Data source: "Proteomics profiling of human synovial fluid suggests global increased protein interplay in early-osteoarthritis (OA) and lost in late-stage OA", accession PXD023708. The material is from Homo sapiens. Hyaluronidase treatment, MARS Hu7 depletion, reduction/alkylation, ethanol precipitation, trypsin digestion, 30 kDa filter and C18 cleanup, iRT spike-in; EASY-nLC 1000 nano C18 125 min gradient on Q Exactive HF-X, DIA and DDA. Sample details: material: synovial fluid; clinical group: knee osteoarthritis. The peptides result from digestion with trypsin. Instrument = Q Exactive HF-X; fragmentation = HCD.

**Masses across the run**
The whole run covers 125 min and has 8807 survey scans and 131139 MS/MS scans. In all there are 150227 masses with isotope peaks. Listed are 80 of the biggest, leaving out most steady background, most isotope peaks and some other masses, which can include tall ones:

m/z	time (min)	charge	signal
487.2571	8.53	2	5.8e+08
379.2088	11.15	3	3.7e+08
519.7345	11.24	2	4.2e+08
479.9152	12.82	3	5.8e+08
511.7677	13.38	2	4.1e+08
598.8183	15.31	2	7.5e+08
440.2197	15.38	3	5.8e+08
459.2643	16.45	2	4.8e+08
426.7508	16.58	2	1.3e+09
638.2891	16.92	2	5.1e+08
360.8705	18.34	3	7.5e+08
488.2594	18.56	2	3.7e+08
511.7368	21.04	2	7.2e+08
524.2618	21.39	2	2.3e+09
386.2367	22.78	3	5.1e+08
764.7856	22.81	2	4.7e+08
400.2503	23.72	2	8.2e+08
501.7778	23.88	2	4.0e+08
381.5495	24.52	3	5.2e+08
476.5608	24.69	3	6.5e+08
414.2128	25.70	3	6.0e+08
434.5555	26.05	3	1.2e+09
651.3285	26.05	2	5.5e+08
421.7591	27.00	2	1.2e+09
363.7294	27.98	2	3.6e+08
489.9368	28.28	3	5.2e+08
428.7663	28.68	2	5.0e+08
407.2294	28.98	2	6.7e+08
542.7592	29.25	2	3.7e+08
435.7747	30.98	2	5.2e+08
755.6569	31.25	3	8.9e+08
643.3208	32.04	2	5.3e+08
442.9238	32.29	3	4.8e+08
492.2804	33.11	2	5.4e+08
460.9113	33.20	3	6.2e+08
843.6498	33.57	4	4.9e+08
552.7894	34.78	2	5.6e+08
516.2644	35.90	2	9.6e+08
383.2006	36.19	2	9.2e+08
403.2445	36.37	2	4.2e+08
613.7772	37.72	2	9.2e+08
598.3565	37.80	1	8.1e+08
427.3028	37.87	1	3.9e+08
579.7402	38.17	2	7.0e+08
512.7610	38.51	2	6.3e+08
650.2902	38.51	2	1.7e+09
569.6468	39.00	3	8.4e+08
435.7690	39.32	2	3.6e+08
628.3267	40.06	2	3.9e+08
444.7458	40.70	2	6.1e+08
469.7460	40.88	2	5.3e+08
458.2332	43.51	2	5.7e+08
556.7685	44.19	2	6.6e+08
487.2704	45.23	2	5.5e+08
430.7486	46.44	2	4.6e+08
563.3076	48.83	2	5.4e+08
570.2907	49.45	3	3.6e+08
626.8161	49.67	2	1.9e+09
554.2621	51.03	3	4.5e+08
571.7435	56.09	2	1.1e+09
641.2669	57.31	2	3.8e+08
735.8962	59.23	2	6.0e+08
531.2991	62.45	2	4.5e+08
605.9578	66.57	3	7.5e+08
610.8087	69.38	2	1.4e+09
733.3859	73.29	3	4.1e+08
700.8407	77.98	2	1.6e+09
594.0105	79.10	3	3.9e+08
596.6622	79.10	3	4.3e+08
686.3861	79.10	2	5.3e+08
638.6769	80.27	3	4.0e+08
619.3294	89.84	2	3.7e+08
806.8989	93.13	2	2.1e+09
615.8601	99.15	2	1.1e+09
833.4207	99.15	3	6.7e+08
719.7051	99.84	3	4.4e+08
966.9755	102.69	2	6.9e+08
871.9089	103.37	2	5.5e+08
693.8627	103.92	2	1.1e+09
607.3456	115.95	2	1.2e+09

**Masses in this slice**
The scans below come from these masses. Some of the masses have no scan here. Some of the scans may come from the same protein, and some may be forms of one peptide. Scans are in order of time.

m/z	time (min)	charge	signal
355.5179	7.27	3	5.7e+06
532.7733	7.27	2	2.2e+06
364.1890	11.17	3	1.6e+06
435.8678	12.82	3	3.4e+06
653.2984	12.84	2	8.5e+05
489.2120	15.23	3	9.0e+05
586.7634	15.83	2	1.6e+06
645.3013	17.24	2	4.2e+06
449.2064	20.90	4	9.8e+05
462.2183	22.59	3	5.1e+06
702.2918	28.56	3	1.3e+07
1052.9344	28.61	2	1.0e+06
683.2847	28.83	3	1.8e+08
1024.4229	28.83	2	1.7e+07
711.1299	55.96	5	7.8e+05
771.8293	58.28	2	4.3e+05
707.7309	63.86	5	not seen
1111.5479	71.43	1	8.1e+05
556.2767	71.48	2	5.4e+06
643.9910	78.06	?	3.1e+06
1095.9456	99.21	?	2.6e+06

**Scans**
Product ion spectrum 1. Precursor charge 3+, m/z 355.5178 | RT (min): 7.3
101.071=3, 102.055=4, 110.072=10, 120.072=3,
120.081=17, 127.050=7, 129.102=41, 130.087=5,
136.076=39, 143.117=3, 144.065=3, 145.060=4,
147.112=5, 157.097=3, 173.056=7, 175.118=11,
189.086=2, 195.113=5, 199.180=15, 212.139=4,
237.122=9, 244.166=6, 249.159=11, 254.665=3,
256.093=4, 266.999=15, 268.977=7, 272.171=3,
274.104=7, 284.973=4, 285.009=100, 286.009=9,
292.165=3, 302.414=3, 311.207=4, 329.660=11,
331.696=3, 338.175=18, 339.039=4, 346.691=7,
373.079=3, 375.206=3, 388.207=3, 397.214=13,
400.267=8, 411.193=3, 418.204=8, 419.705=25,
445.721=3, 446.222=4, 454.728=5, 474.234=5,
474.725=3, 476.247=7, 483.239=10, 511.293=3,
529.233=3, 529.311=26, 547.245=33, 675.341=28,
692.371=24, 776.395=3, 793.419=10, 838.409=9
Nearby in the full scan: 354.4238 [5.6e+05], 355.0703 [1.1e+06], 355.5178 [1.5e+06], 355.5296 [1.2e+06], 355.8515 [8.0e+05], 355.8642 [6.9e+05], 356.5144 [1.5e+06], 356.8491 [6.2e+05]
Peak annotations: immonium E at 102.06, a2 at 129.10, y1-NH3 at 130.09, immonium Y at 136.08, int(GD-CO) at 145.06, y1 at 147.11, b2 at 157.10, int(GD) at 173.06, y2 at 244.17, int(GDT-H2O) at 256.09, int(GDT) at 274.10, y5-NH3^2 at 338.18, y5^2 at 346.69, y6-H2O^2 at 388.21, y6^2 at 397.21, y3 at 400.27, b7^2 at 411.19, y7-H2O^2 at 445.72, y7^2 at 454.73, y8-H2O^2 at 474.23, y8-NH3^2 at 474.73, y8^2 at 483.24, y4-H2O at 511.29, y4 at 529.31, y5-NH3 at 675.34, y5 at 692.37, y6-NH3 at 776.40, y6 at 793.42
Candidates, best first: {"VGDTYERPK": "high"}
From: Fibronectin (FN1, P02751)

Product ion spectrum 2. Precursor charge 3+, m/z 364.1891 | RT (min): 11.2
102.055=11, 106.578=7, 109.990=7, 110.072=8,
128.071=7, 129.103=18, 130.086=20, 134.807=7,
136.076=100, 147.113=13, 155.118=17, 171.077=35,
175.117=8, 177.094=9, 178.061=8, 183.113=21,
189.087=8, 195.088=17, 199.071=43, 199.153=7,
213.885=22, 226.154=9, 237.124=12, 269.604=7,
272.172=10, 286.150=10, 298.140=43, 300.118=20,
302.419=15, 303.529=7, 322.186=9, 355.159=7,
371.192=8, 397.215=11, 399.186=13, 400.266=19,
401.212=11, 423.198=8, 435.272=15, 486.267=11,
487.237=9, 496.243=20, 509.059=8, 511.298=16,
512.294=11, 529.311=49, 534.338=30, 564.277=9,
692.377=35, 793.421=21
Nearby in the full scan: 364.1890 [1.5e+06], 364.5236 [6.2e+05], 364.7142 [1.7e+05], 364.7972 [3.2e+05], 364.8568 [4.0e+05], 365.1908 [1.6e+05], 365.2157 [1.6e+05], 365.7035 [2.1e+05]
Relative to scan 1, the neutral mass is about 26.01 Da heavier. Recurring here: that scan's y1, y3, y4, y5, y6 and y6^2. Moved by the same mass: that scan's b2 to 183.11.
Peak annotations: immonium E at 102.06, y1-H2O at 129.10, y1-NH3 at 130.09, immonium Y at 136.08, y1 at 147.11, a2 at 155.12, b2 at 183.11, y2-H2O at 226.15, int(ER) at 286.15, b3 at 298.14, a4 at 371.19, y6^2 at 397.22, b4 at 399.19, y3 at 400.27, y4-H2O at 511.30, y4 at 529.31, y5 at 692.38, y6 at 793.42
Candidates, best first: {"[Delta:H(2)C(2)]-VGDTYERPK": "medium"}
From: Fibronectin (FN1, P02751), if the peptide is right

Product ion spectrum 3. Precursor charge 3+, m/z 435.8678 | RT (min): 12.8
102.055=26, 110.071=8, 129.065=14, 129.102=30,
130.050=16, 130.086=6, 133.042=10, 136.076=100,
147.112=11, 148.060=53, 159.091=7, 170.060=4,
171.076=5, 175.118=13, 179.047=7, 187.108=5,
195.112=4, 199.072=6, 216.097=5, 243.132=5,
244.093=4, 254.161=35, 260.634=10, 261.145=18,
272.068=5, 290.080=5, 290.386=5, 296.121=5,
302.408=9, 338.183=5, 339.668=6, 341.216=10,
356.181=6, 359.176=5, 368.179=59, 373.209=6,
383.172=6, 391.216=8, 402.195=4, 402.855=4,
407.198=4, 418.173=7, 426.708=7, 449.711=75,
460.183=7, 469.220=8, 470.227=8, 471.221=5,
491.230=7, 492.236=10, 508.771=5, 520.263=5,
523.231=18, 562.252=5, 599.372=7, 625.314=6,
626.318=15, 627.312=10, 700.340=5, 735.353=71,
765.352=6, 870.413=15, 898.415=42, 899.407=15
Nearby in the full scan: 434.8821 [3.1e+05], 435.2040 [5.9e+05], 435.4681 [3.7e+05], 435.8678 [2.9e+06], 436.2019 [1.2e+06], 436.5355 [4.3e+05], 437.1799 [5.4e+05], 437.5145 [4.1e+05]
Peak annotations: immonium E at 102.06, immonium H at 110.07, y1-H2O at 130.05, immonium Y at 136.08, y1 at 148.06, b3-H2O^2 at 187.11, int(TGG) at 216.10, y2-H2O at 243.13, b2 at 254.16, b4^2 at 260.63, y2 at 261.15, b6^2 at 339.67, b7-H2O^2 at 359.18, b7^2 at 368.18, b3-H2O at 373.21, b3 at 391.22, b8^2 at 449.71, b4 at 520.26, b9^2 at 523.23, b7 at 735.35, b8 at 898.42
Candidates, best first: {"RPHETGGYM[Oxidation]LE": "high"}
From: Fibronectin (FN1, P02751)

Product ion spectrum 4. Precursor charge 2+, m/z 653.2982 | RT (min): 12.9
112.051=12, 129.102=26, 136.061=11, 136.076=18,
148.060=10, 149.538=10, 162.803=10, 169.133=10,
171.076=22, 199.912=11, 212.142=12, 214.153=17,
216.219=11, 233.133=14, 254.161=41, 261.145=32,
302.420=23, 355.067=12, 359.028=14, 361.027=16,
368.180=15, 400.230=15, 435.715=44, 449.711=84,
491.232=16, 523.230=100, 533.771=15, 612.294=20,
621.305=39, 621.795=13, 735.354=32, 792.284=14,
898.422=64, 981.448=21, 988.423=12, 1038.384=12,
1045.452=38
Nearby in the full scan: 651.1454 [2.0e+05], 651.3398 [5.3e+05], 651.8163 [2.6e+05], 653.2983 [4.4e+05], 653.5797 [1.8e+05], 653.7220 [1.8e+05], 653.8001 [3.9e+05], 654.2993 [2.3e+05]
The same neutral mass as scan 3, at another charge and at about the same time. The peaks in common include that scan's b2, b7, b7^2, b8, b8^2, b9^2, y1 and y2.
Peak annotations: immonium Y at 136.08, y1 at 148.06, b2 at 254.16, y2 at 261.15, b7^2 at 368.18, b8^2 at 449.71, b9^2 at 523.23, b5 at 621.31, b7 at 735.35, b8 at 898.42, b9-CH4SO at 981.45, b9 at 1045.45
Candidates, best first: {"RPHETGGYM[Oxidation]LE": "high"}
From: Fibronectin (FN1, P02751)

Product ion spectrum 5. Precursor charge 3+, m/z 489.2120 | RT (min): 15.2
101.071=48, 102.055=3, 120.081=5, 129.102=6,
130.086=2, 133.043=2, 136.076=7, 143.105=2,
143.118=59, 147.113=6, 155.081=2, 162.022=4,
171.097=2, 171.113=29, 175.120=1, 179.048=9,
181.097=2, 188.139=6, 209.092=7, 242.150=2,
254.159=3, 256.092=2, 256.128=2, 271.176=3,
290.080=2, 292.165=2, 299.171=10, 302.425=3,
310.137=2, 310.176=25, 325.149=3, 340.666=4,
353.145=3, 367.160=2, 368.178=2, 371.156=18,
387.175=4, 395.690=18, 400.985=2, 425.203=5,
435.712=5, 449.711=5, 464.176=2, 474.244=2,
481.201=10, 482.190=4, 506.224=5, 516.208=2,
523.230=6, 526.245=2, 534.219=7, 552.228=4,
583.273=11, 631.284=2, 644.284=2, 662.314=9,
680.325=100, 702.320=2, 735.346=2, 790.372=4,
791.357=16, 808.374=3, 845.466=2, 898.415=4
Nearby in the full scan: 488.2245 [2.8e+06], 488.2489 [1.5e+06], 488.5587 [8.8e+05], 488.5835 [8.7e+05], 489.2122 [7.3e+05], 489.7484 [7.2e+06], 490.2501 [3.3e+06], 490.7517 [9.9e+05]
Relative to scan 4, the neutral mass is about 160.03 Da heavier. The peaks in common include scan 4's b2, b7, b7^2, b8, b8^2 and b9^2.
Peak annotations: immonium E at 102.06, immonium C(cam) at 133.04, immonium Y at 136.08, y1 at 179.05, b2 at 254.16, y2-H2O at 290.08, b7^2 at 368.18, b8^2 at 449.71, b9^2 at 523.23, b11^2 at 644.28, b7 at 735.35, b8 at 898.42
Candidates, best first: {"RPHETGGYM[Oxidation]LEC[Carbamidomethyl]": "low"}
From: Fibronectin (FN1, P02751), if the peptide is right

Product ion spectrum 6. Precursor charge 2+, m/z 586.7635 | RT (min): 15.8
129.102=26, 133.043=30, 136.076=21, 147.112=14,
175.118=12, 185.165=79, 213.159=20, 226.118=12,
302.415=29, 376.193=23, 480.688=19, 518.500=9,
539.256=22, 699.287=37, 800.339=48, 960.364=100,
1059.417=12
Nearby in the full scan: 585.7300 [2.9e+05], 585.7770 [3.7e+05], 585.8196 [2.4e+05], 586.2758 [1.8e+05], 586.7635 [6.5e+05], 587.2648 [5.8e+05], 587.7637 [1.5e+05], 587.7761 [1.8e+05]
Peak annotations: immonium C(cam) at 133.04, immonium Y at 136.08, y1 at 175.12, a2 at 185.17, b2 at 213.16, y4 at 376.19, y8^2 at 480.69, y5 at 539.26, y6 at 699.29, y7 at 800.34, y8 at 960.36
Candidates, best first: {"LVC[Carbamidomethyl]TC[Carbamidomethyl]YGGSR": "high"}
From: Fibronectin (FN1, P02751)

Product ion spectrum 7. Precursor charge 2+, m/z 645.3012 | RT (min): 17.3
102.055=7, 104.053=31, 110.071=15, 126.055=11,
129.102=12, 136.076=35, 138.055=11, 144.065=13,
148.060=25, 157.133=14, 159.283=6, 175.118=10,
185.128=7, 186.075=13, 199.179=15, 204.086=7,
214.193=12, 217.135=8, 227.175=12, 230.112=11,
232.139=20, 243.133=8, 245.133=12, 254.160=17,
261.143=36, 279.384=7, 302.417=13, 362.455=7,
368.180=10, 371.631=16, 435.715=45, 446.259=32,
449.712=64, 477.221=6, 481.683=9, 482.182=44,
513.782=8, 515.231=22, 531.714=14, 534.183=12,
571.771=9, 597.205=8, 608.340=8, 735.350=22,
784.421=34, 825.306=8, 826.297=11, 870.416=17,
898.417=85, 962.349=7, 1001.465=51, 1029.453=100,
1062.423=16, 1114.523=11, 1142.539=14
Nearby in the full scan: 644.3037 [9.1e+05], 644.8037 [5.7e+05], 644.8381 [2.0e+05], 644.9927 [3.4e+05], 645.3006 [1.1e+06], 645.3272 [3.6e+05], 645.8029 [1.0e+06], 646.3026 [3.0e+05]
Relative to scan 3, the neutral mass is about 15.99 Da lighter. Recurring here: scan 3's b2, b7, b7^2, b8, b8^2, y1 and y2. Moved by the same mass, divided by the ion's charge: that scan's b9^2 to 515.23.
Peak annotations: immonium E at 102.06, immonium M at 104.05, immonium H at 110.07, immonium Y at 136.08, y1 at 148.06, int(ML-CO) at 217.14, y2-H2O at 243.13, int(ML) at 245.13, b2 at 254.16, y2 at 261.14, b7^2 at 368.18, b8^2 at 449.71, b9^2 at 515.23, b10^2 at 571.77, b7 at 735.35, a8 at 870.42, b8 at 898.42, a9 at 1001.47, b9 at 1029.45, b10 at 1142.54
Candidates, best first: {"RPHETGGYMLE": "high"}
From: Fibronectin (FN1, P02751)

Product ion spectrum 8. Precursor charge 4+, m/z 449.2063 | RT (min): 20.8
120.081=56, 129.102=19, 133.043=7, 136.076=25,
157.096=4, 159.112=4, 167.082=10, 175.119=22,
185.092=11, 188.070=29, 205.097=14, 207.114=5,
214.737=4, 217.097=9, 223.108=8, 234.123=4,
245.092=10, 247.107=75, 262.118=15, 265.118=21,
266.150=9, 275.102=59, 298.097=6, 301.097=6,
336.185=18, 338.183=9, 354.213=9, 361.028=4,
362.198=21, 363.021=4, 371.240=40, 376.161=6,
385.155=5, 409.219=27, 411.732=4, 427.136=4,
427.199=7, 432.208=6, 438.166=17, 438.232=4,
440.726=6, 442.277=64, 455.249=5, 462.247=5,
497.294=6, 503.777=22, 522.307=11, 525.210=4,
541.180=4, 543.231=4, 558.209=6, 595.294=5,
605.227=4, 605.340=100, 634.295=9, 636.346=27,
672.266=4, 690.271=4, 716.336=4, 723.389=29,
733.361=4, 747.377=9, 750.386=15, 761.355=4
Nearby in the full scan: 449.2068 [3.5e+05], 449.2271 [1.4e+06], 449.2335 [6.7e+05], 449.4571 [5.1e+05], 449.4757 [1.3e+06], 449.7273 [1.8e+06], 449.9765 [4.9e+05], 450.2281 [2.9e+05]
Peak annotations: a1 at 133.04, immonium Y at 136.08, y1 at 175.12, b2 at 298.10, b3 at 427.14, y7^2 at 438.23, y3 at 462.25, b5 at 541.18, y5 at 634.30, y6 at 747.38
Candidates, best first: {"C[Carbamidomethyl]HEGGQSYKIGDTWR": "fairly high"}
From: Fibronectin (FN1, P02751)

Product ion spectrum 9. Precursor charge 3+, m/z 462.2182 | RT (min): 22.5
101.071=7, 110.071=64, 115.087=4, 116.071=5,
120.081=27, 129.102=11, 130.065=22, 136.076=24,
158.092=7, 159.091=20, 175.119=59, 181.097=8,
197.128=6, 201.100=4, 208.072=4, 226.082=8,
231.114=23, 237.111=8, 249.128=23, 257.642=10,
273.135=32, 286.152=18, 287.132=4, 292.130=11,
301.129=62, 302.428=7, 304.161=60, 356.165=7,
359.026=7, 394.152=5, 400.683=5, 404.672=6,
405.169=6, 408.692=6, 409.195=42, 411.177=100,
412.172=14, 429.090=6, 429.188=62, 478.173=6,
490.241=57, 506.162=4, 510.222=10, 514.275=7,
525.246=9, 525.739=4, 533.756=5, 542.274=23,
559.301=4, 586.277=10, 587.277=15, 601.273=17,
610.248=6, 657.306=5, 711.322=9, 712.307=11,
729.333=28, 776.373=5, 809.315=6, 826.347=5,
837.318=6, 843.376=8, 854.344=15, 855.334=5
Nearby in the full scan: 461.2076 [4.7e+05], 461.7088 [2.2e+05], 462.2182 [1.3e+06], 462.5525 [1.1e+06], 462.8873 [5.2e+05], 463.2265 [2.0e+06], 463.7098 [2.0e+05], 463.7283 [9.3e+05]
Peak annotations: immonium Q at 101.07, immonium H at 110.07, immonium Y at 136.08, y1-NH3 at 158.09, immonium W at 159.09, y1 at 175.12, y3-NH3^2 at 237.11, a2 at 273.14, y2-H2O at 286.15, y2-NH3 at 287.13, int(YQ) at 292.13, b2 at 301.13, y2 at 304.16, y5-H2O^2 at 356.17, b3-H2O at 411.18, b3 at 429.19, y3 at 490.24, a4 at 514.28, b4-NH3 at 525.25, y8-H2O^2 at 533.76, b4 at 542.27, y4 at 601.27, y5-H2O at 711.32, y5-NH3 at 712.31, y5 at 729.33, y6-NH3 at 826.35, y6 at 843.38
Candidates, best first: {"HYQINQQ[Ammonia-loss]WER": "low", "HYQINQ[Ammonia-loss]QWER": "very low"}
These differ only in where the modification sits.
From: Fibronectin (FN1, P02751), if the peptide is right

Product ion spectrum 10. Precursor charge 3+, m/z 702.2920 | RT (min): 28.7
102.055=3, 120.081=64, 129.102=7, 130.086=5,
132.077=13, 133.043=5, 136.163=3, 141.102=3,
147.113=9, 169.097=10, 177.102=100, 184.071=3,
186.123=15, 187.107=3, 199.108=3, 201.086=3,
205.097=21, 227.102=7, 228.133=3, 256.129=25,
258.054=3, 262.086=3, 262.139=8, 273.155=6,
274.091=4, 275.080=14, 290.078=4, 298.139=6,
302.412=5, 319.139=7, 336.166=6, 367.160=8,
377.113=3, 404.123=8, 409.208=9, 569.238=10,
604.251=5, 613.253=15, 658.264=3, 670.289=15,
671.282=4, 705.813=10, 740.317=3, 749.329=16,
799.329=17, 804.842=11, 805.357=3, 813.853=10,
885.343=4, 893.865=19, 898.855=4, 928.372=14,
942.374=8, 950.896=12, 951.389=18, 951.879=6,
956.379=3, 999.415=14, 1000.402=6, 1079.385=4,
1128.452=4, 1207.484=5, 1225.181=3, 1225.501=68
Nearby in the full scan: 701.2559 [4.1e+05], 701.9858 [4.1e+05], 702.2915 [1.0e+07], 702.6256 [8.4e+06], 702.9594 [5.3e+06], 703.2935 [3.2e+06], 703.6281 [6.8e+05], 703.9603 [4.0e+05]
Peak annotations: immonium E at 102.06, immonium F at 120.08, y1-H2O at 129.10, y1-NH3 at 130.09, immonium C(cam) at 133.04, y1 at 147.11, a2 at 177.10, int(PE-CO) at 199.11, int(EA) at 201.09, b2 at 205.10, int(PE) at 227.10, int(TC[Carbamidomethyl]) at 262.09, y2 at 262.14, int(SK[Carbamidomethyl]) at 273.16, int(NC[Carbamidomethyl]) at 275.08, int(C[Carbamidomethyl]E) at 290.08, int(PEA) at 298.14, b3 at 319.14, int(C[Carbamidomethyl]ES) at 377.11, int(NC[Carbamidomethyl]E) at 404.12, y3 at 409.21, y4 at 569.24, y10-H2O^2 at 604.25, y10^2 at 613.25, y5 at 670.29, y11^2 at 705.81, y12-H2O^2 at 740.32, y12^2 at 749.33, y6 at 799.33, y13-H2O^2 at 804.84, y13^2 at 813.85, y14^2 at 893.87, y7 at 928.37, y15-NH3^2 at 942.37, y15^2 at 950.90, y15^2 isotope at 951.39, y8 at 999.42, y9 at 1128.45, y10-H2O at 1207.48, y10 at 1225.50
Candidates, best first: {"GFNC[Carbamidomethyl]ESK[Carbamidomethyl]PEAEETC[Carbamidomethyl]FDK": "fairly high"}
From: Fibronectin (FN1, P02751)

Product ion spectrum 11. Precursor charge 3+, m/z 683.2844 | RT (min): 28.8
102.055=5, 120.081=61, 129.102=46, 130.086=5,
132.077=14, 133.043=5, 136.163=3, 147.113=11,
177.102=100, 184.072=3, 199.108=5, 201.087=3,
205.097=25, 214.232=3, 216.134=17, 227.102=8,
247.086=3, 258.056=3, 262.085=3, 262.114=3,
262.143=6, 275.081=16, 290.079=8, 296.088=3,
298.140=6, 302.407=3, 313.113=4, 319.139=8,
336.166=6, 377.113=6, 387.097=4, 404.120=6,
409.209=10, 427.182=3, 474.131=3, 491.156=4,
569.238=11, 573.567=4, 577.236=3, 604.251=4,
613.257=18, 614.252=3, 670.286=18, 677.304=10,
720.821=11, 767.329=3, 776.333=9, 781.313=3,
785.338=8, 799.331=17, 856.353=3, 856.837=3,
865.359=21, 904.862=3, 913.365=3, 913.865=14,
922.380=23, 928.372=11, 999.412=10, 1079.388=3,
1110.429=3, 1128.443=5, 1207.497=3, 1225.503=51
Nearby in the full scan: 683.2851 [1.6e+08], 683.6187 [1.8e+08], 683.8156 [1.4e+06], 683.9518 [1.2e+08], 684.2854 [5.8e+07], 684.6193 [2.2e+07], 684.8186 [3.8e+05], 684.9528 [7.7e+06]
Relative to scan 10, the neutral mass is about 57.02 Da lighter. Shared peaks include that scan's y4, y5, y6, y7, y8, y9, y10 and y10^2. Moved by the same mass, divided by the ion's charge: scan 10's y11^2 to 677.30, y12^2 to 720.82, y13^2 to 785.34, y14^2 to 865.36, y15^2 to 922.38.
Peak annotations: immonium E at 102.06, immonium F at 120.08, y1-H2O at 129.10, y1-NH3 at 130.09, immonium C(cam) at 133.04, y1 at 147.11, a2 at 177.10, int(PE-CO) at 199.11, int(EA) at 201.09, b2 at 205.10, int(SK) at 216.13, int(PE) at 227.10, int(NC[Carbamidomethyl]-CO) at 247.09, int(TC[Carbamidomethyl]) at 262.09, y2 at 262.14, int(NC[Carbamidomethyl]) at 275.08, int(C[Carbamidomethyl]E) at 290.08, int(PEA) at 298.14, b3 at 319.14, int(C[Carbamidomethyl]ES) at 377.11, int(NC[Carbamidomethyl]E) at 404.12, y3 at 409.21, int(PEAE) at 427.18, int(NC[Carbamidomethyl]ES) at 491.16, y4 at 569.24, y14^3 at 577.24, y10-H2O^2 at 604.25, y10^2 at 613.26, y5 at 670.29, y11^2 at 677.30, y12^2 at 720.82, y13-H2O^2 at 776.33, y6-H2O at 781.31, y13^2 at 785.34, y6 at 799.33, y14-H2O^2 at 856.35, y14-NH3^2 at 856.84, y14^2 at 865.36, y15-H2O^2 at 913.37, y15-NH3^2 at 913.87, y15^2 at 922.38, y7 at 928.37, y8 at 999.41, y9-H2O at 1110.43, y9 at 1128.44, y10-H2O at 1207.50, y10 at 1225.50
Candidates, best first: {"GFNC[Carbamidomethyl]ESKPEAEETC[Carbamidomethyl]FDK": "high"}
From: Fibronectin (FN1, P02751)

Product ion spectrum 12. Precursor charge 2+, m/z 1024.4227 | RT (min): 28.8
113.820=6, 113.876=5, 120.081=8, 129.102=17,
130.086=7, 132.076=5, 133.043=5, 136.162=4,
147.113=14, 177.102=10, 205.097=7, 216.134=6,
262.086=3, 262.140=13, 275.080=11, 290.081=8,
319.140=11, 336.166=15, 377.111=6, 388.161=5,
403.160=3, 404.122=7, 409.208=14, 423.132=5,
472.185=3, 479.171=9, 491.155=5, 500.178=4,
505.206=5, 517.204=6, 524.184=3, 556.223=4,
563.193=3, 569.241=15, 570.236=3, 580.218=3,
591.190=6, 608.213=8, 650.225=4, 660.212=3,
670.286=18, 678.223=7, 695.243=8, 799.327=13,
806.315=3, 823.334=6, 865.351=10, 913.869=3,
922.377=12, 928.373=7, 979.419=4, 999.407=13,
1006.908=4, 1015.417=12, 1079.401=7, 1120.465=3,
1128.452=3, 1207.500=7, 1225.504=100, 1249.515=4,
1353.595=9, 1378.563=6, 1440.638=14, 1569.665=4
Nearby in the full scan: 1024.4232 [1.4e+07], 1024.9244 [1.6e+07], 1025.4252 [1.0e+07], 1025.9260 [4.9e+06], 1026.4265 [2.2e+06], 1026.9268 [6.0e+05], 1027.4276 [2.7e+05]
The same neutral mass as scan 11, at another charge and at about the same time. Shared peaks include scan 11's y5, y6, y7, y8, y9, y10, y14^2 and y15^2.
Peak annotations: immonium F at 120.08, y1-H2O at 129.10, y1-NH3 at 130.09, immonium C(cam) at 133.04, y1 at 147.11, a2 at 177.10, b2 at 205.10, int(SK) at 216.13, int(TC[Carbamidomethyl]) at 262.09, y2 at 262.14, int(NC[Carbamidomethyl]) at 275.08, int(C[Carbamidomethyl]E) at 290.08, b3 at 319.14, int(C[Carbamidomethyl]ES) at 377.11, int(NC[Carbamidomethyl]E) at 404.12, y3 at 409.21, int(C[Carbamidomethyl]FD) at 423.13, b4 at 479.17, int(NC[Carbamidomethyl]ES) at 491.16, int(C[Carbamidomethyl]ESK) at 505.21, int(TC[Carbamidomethyl]FD) at 524.18, int(PEAEE) at 556.22, y4 at 569.24, a5 at 580.22, b5-NH3 at 591.19, b5 at 608.21, y5 at 670.29, b6-NH3 at 678.22, b6 at 695.24, y6 at 799.33, b7-NH3 at 806.32, b7 at 823.33, y14^2 at 865.35, y15-NH3^2 at 913.87, y15^2 at 922.38, y7 at 928.37, y8 at 999.41, prec-H2O^2 at 1015.42, b10 at 1120.47, y9 at 1128.45, y10-H2O at 1207.50, y10 at 1225.50, b11 at 1249.52, y11 at 1353.60, b12 at 1378.56, y12 at 1440.64, y13 at 1569.67
Candidates, best first: {"GFNC[Carbamidomethyl]ESKPEAEETC[Carbamidomethyl]FDK": "high"}
From: Fibronectin (FN1, P02751)

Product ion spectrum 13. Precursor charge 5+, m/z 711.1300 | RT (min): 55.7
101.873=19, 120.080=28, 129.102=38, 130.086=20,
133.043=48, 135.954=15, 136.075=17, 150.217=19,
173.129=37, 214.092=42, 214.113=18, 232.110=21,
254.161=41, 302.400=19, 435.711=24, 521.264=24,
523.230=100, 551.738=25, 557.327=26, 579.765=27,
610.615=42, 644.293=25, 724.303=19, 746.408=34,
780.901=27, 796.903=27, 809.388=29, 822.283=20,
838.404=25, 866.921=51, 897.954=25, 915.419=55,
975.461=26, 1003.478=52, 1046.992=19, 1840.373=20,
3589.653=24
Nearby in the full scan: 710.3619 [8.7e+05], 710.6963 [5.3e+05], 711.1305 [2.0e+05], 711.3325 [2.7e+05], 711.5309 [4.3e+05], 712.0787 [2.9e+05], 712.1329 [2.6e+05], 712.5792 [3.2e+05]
Peak annotations: y1-H2O at 129.10, y1-NH3 at 130.09, immonium C(cam) at 133.04, immonium Y at 136.08, b2 at 254.16, y13^3 at 521.26, b9^2 at 523.23, y5 at 557.33, b10^2 at 579.77, b11^2 at 644.29, b12^2 at 724.30, y14^2 at 838.40, y15^2 at 866.92, y17^2 at 1003.48
Candidates, best first: {"RPHETGGYM[Oxidation]LEC[Carbamidomethyl]VC[Carbamidomethyl]LGNGKGEWTC[Carbamidomethyl]K[Carboxymethyl]PIAEK": "very low", "RPHETGGYM[Oxidation]LEC[Carbamidomethyl]VC[Carbamidomethyl]LGNGK[Carboxymethyl]GEWTC[Carbamidomethyl]KPIAEK": "very low"}
These differ only in where the modification sits.
From: Fibronectin (FN1, P02751), if the peptide is right

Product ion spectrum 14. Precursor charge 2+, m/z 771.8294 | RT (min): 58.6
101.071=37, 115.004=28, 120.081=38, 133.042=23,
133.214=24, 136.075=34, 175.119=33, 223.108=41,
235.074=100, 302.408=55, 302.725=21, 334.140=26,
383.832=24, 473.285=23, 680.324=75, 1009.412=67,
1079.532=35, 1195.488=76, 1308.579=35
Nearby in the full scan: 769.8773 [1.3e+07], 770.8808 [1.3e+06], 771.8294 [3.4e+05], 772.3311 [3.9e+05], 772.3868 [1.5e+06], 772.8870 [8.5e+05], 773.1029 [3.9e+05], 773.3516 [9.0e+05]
Peak annotations: immonium C(cam) at 133.04, y1 at 175.12, b2 at 235.07, y5 at 473.29, y9 at 1009.41, y10 at 1195.49, y11 at 1308.58
Candidates, best first: {"SM[Oxidation]IWDC[Carbamidomethyl]TC[Carbamidomethyl]IGAGR": "fairly high"}
From: Fibronectin (FN1, P02751)

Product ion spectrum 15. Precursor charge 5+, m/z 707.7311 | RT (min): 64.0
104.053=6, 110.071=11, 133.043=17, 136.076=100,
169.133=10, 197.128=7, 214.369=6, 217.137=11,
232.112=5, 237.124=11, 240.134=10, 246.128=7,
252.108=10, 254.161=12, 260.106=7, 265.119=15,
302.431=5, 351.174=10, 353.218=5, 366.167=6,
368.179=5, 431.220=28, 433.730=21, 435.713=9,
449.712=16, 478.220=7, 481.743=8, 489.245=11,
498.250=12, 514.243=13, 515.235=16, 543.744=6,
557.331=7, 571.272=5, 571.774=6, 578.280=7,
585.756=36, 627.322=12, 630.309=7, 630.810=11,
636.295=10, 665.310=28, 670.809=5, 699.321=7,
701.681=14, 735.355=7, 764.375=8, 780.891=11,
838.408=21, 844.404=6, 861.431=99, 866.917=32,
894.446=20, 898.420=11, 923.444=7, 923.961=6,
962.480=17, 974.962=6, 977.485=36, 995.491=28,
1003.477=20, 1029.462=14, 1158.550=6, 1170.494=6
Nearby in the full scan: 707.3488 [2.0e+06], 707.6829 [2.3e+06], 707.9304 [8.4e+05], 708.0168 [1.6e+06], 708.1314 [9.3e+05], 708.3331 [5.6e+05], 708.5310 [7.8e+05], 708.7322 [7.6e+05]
Peak annotations: immonium M at 104.05, immonium H at 110.07, immonium C(cam) at 133.04, immonium Y at 136.08, b2 at 254.16, b7^2 at 368.18, b8^2 at 449.71, b9^2 at 515.24, y5 at 557.33, b10^2 at 571.77, b11^2 at 636.30, b7 at 735.36, y13^2 at 780.89, b8 at 898.42, b9 at 1029.46
Candidates, best first: {"RPHETGGYMLEC[Carbamidomethyl]VC[Carbamidomethyl]LGNGKGEWTC[Carbamidomethyl]K[Carbamidomethyl]PIAEK": "very low", "RPHETGGYMLEC[Carbamidomethyl]VC[Carbamidomethyl]LGNGK[Carbamidomethyl]GEWTC[Carbamidomethyl]KPIAEK": "very low"}
These differ only in where the modification sits.
From: Fibronectin (FN1, P02751), if the peptide is right

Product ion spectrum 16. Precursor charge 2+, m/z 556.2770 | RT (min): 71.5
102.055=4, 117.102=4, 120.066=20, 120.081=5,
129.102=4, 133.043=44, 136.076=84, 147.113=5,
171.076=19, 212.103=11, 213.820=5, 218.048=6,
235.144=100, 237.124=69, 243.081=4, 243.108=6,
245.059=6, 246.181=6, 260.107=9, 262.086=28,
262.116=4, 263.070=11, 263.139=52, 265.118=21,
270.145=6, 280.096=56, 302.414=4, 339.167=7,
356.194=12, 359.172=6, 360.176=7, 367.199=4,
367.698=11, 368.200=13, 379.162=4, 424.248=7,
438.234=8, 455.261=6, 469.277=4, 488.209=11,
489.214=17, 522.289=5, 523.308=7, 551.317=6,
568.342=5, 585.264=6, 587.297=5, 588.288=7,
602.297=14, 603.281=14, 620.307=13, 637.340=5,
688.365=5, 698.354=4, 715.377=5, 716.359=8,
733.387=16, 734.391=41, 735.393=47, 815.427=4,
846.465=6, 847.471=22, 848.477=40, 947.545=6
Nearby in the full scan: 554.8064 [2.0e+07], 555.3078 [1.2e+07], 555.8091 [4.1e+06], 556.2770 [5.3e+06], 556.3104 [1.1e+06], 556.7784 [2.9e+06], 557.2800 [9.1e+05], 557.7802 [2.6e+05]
Peak annotations: y1-H2O at 102.06, y1 at 120.07, immonium C(cam) at 133.04, immonium Y at 136.08, a2 at 237.12, int(GNA) at 243.11, y2-H2O at 262.09, b2 at 265.12, y2 at 280.10, int(LGNA) at 356.19, y3 at 379.16, b6-H2O at 602.30, b6-NH3 at 603.28, b6 at 620.31, b7-H2O at 715.38, b7-NH3 at 716.36, b7 at 733.39, b8-NH3 at 815.43
Candidates, best first: {"TYLGNALVC[Carbamidomethyl]T": "high"}
From: Fibronectin (FN1, P02751)

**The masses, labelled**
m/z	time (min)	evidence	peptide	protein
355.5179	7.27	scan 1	VGDTYERPK	FN1
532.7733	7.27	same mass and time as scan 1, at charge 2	VGDTYERPK	FN1
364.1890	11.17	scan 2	[Delta:H(2)C(2)]-VGDTYERPK (uncertain)	FN1, if the peptide is right
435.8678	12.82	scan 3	RPHETGGYM[Oxidation]LE	FN1
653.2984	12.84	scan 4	RPHETGGYM[Oxidation]LE	FN1
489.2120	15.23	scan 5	RPHETGGYM[Oxidation]LEC[Carbamidomethyl] (uncertain)	FN1, if the peptide is right
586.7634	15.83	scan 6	LVC[Carbamidomethyl]TC[Carbamidomethyl]YGGSR	FN1
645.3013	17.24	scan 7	RPHETGGYMLE	FN1
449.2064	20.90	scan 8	C[Carbamidomethyl]HEGGQSYKIGDTWR	FN1
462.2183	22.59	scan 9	HYQINQQ[Ammonia-loss]WER (uncertain)	FN1, if the peptide is right
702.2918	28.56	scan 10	GFNC[Carbamidomethyl]ESK[Carbamidomethyl]PEAEETC[Carbamidomethyl]FDK	FN1
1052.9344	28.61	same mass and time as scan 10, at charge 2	GFNC[Carbamidomethyl]ESK[Carbamidomethyl]PEAEETC[Carbamidomethyl]FDK	FN1
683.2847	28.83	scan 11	GFNC[Carbamidomethyl]ESKPEAEETC[Carbamidomethyl]FDK	FN1
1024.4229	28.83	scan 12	GFNC[Carbamidomethyl]ESKPEAEETC[Carbamidomethyl]FDK	FN1
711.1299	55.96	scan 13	RPHETGGYM[Oxidation]LEC[Carbamidomethyl]VC[Carbamidomethyl]LGNGKGEWTC[Carbamidomethyl]K[Carboxymethyl]PIAEK (only a guess)	FN1, if the peptide is right
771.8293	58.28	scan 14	SM[Oxidation]IWDC[Carbamidomethyl]TC[Carbamidomethyl]IGAGR	FN1
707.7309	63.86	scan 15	RPHETGGYMLEC[Carbamidomethyl]VC[Carbamidomethyl]LGNGKGEWTC[Carbamidomethyl]K[Carbamidomethyl]PIAEK (only a guess)	FN1, if the peptide is right
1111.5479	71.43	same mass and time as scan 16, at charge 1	TYLGNALVC[Carbamidomethyl]T	FN1
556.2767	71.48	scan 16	TYLGNALVC[Carbamidomethyl]T	FN1
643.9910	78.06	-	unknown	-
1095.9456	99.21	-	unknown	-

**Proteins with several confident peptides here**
- Scans 1, 3, 4, 6, 7, 8, 10, 11, 12, 14 and 16: 7 peptides of Fibronectin (FN1, P02751). These scans cover residues 68-100, 108-116, 118-130 and 141-166 of its 2477 residues. Scans 2, 5, 9, 13 and 15 may belong here too.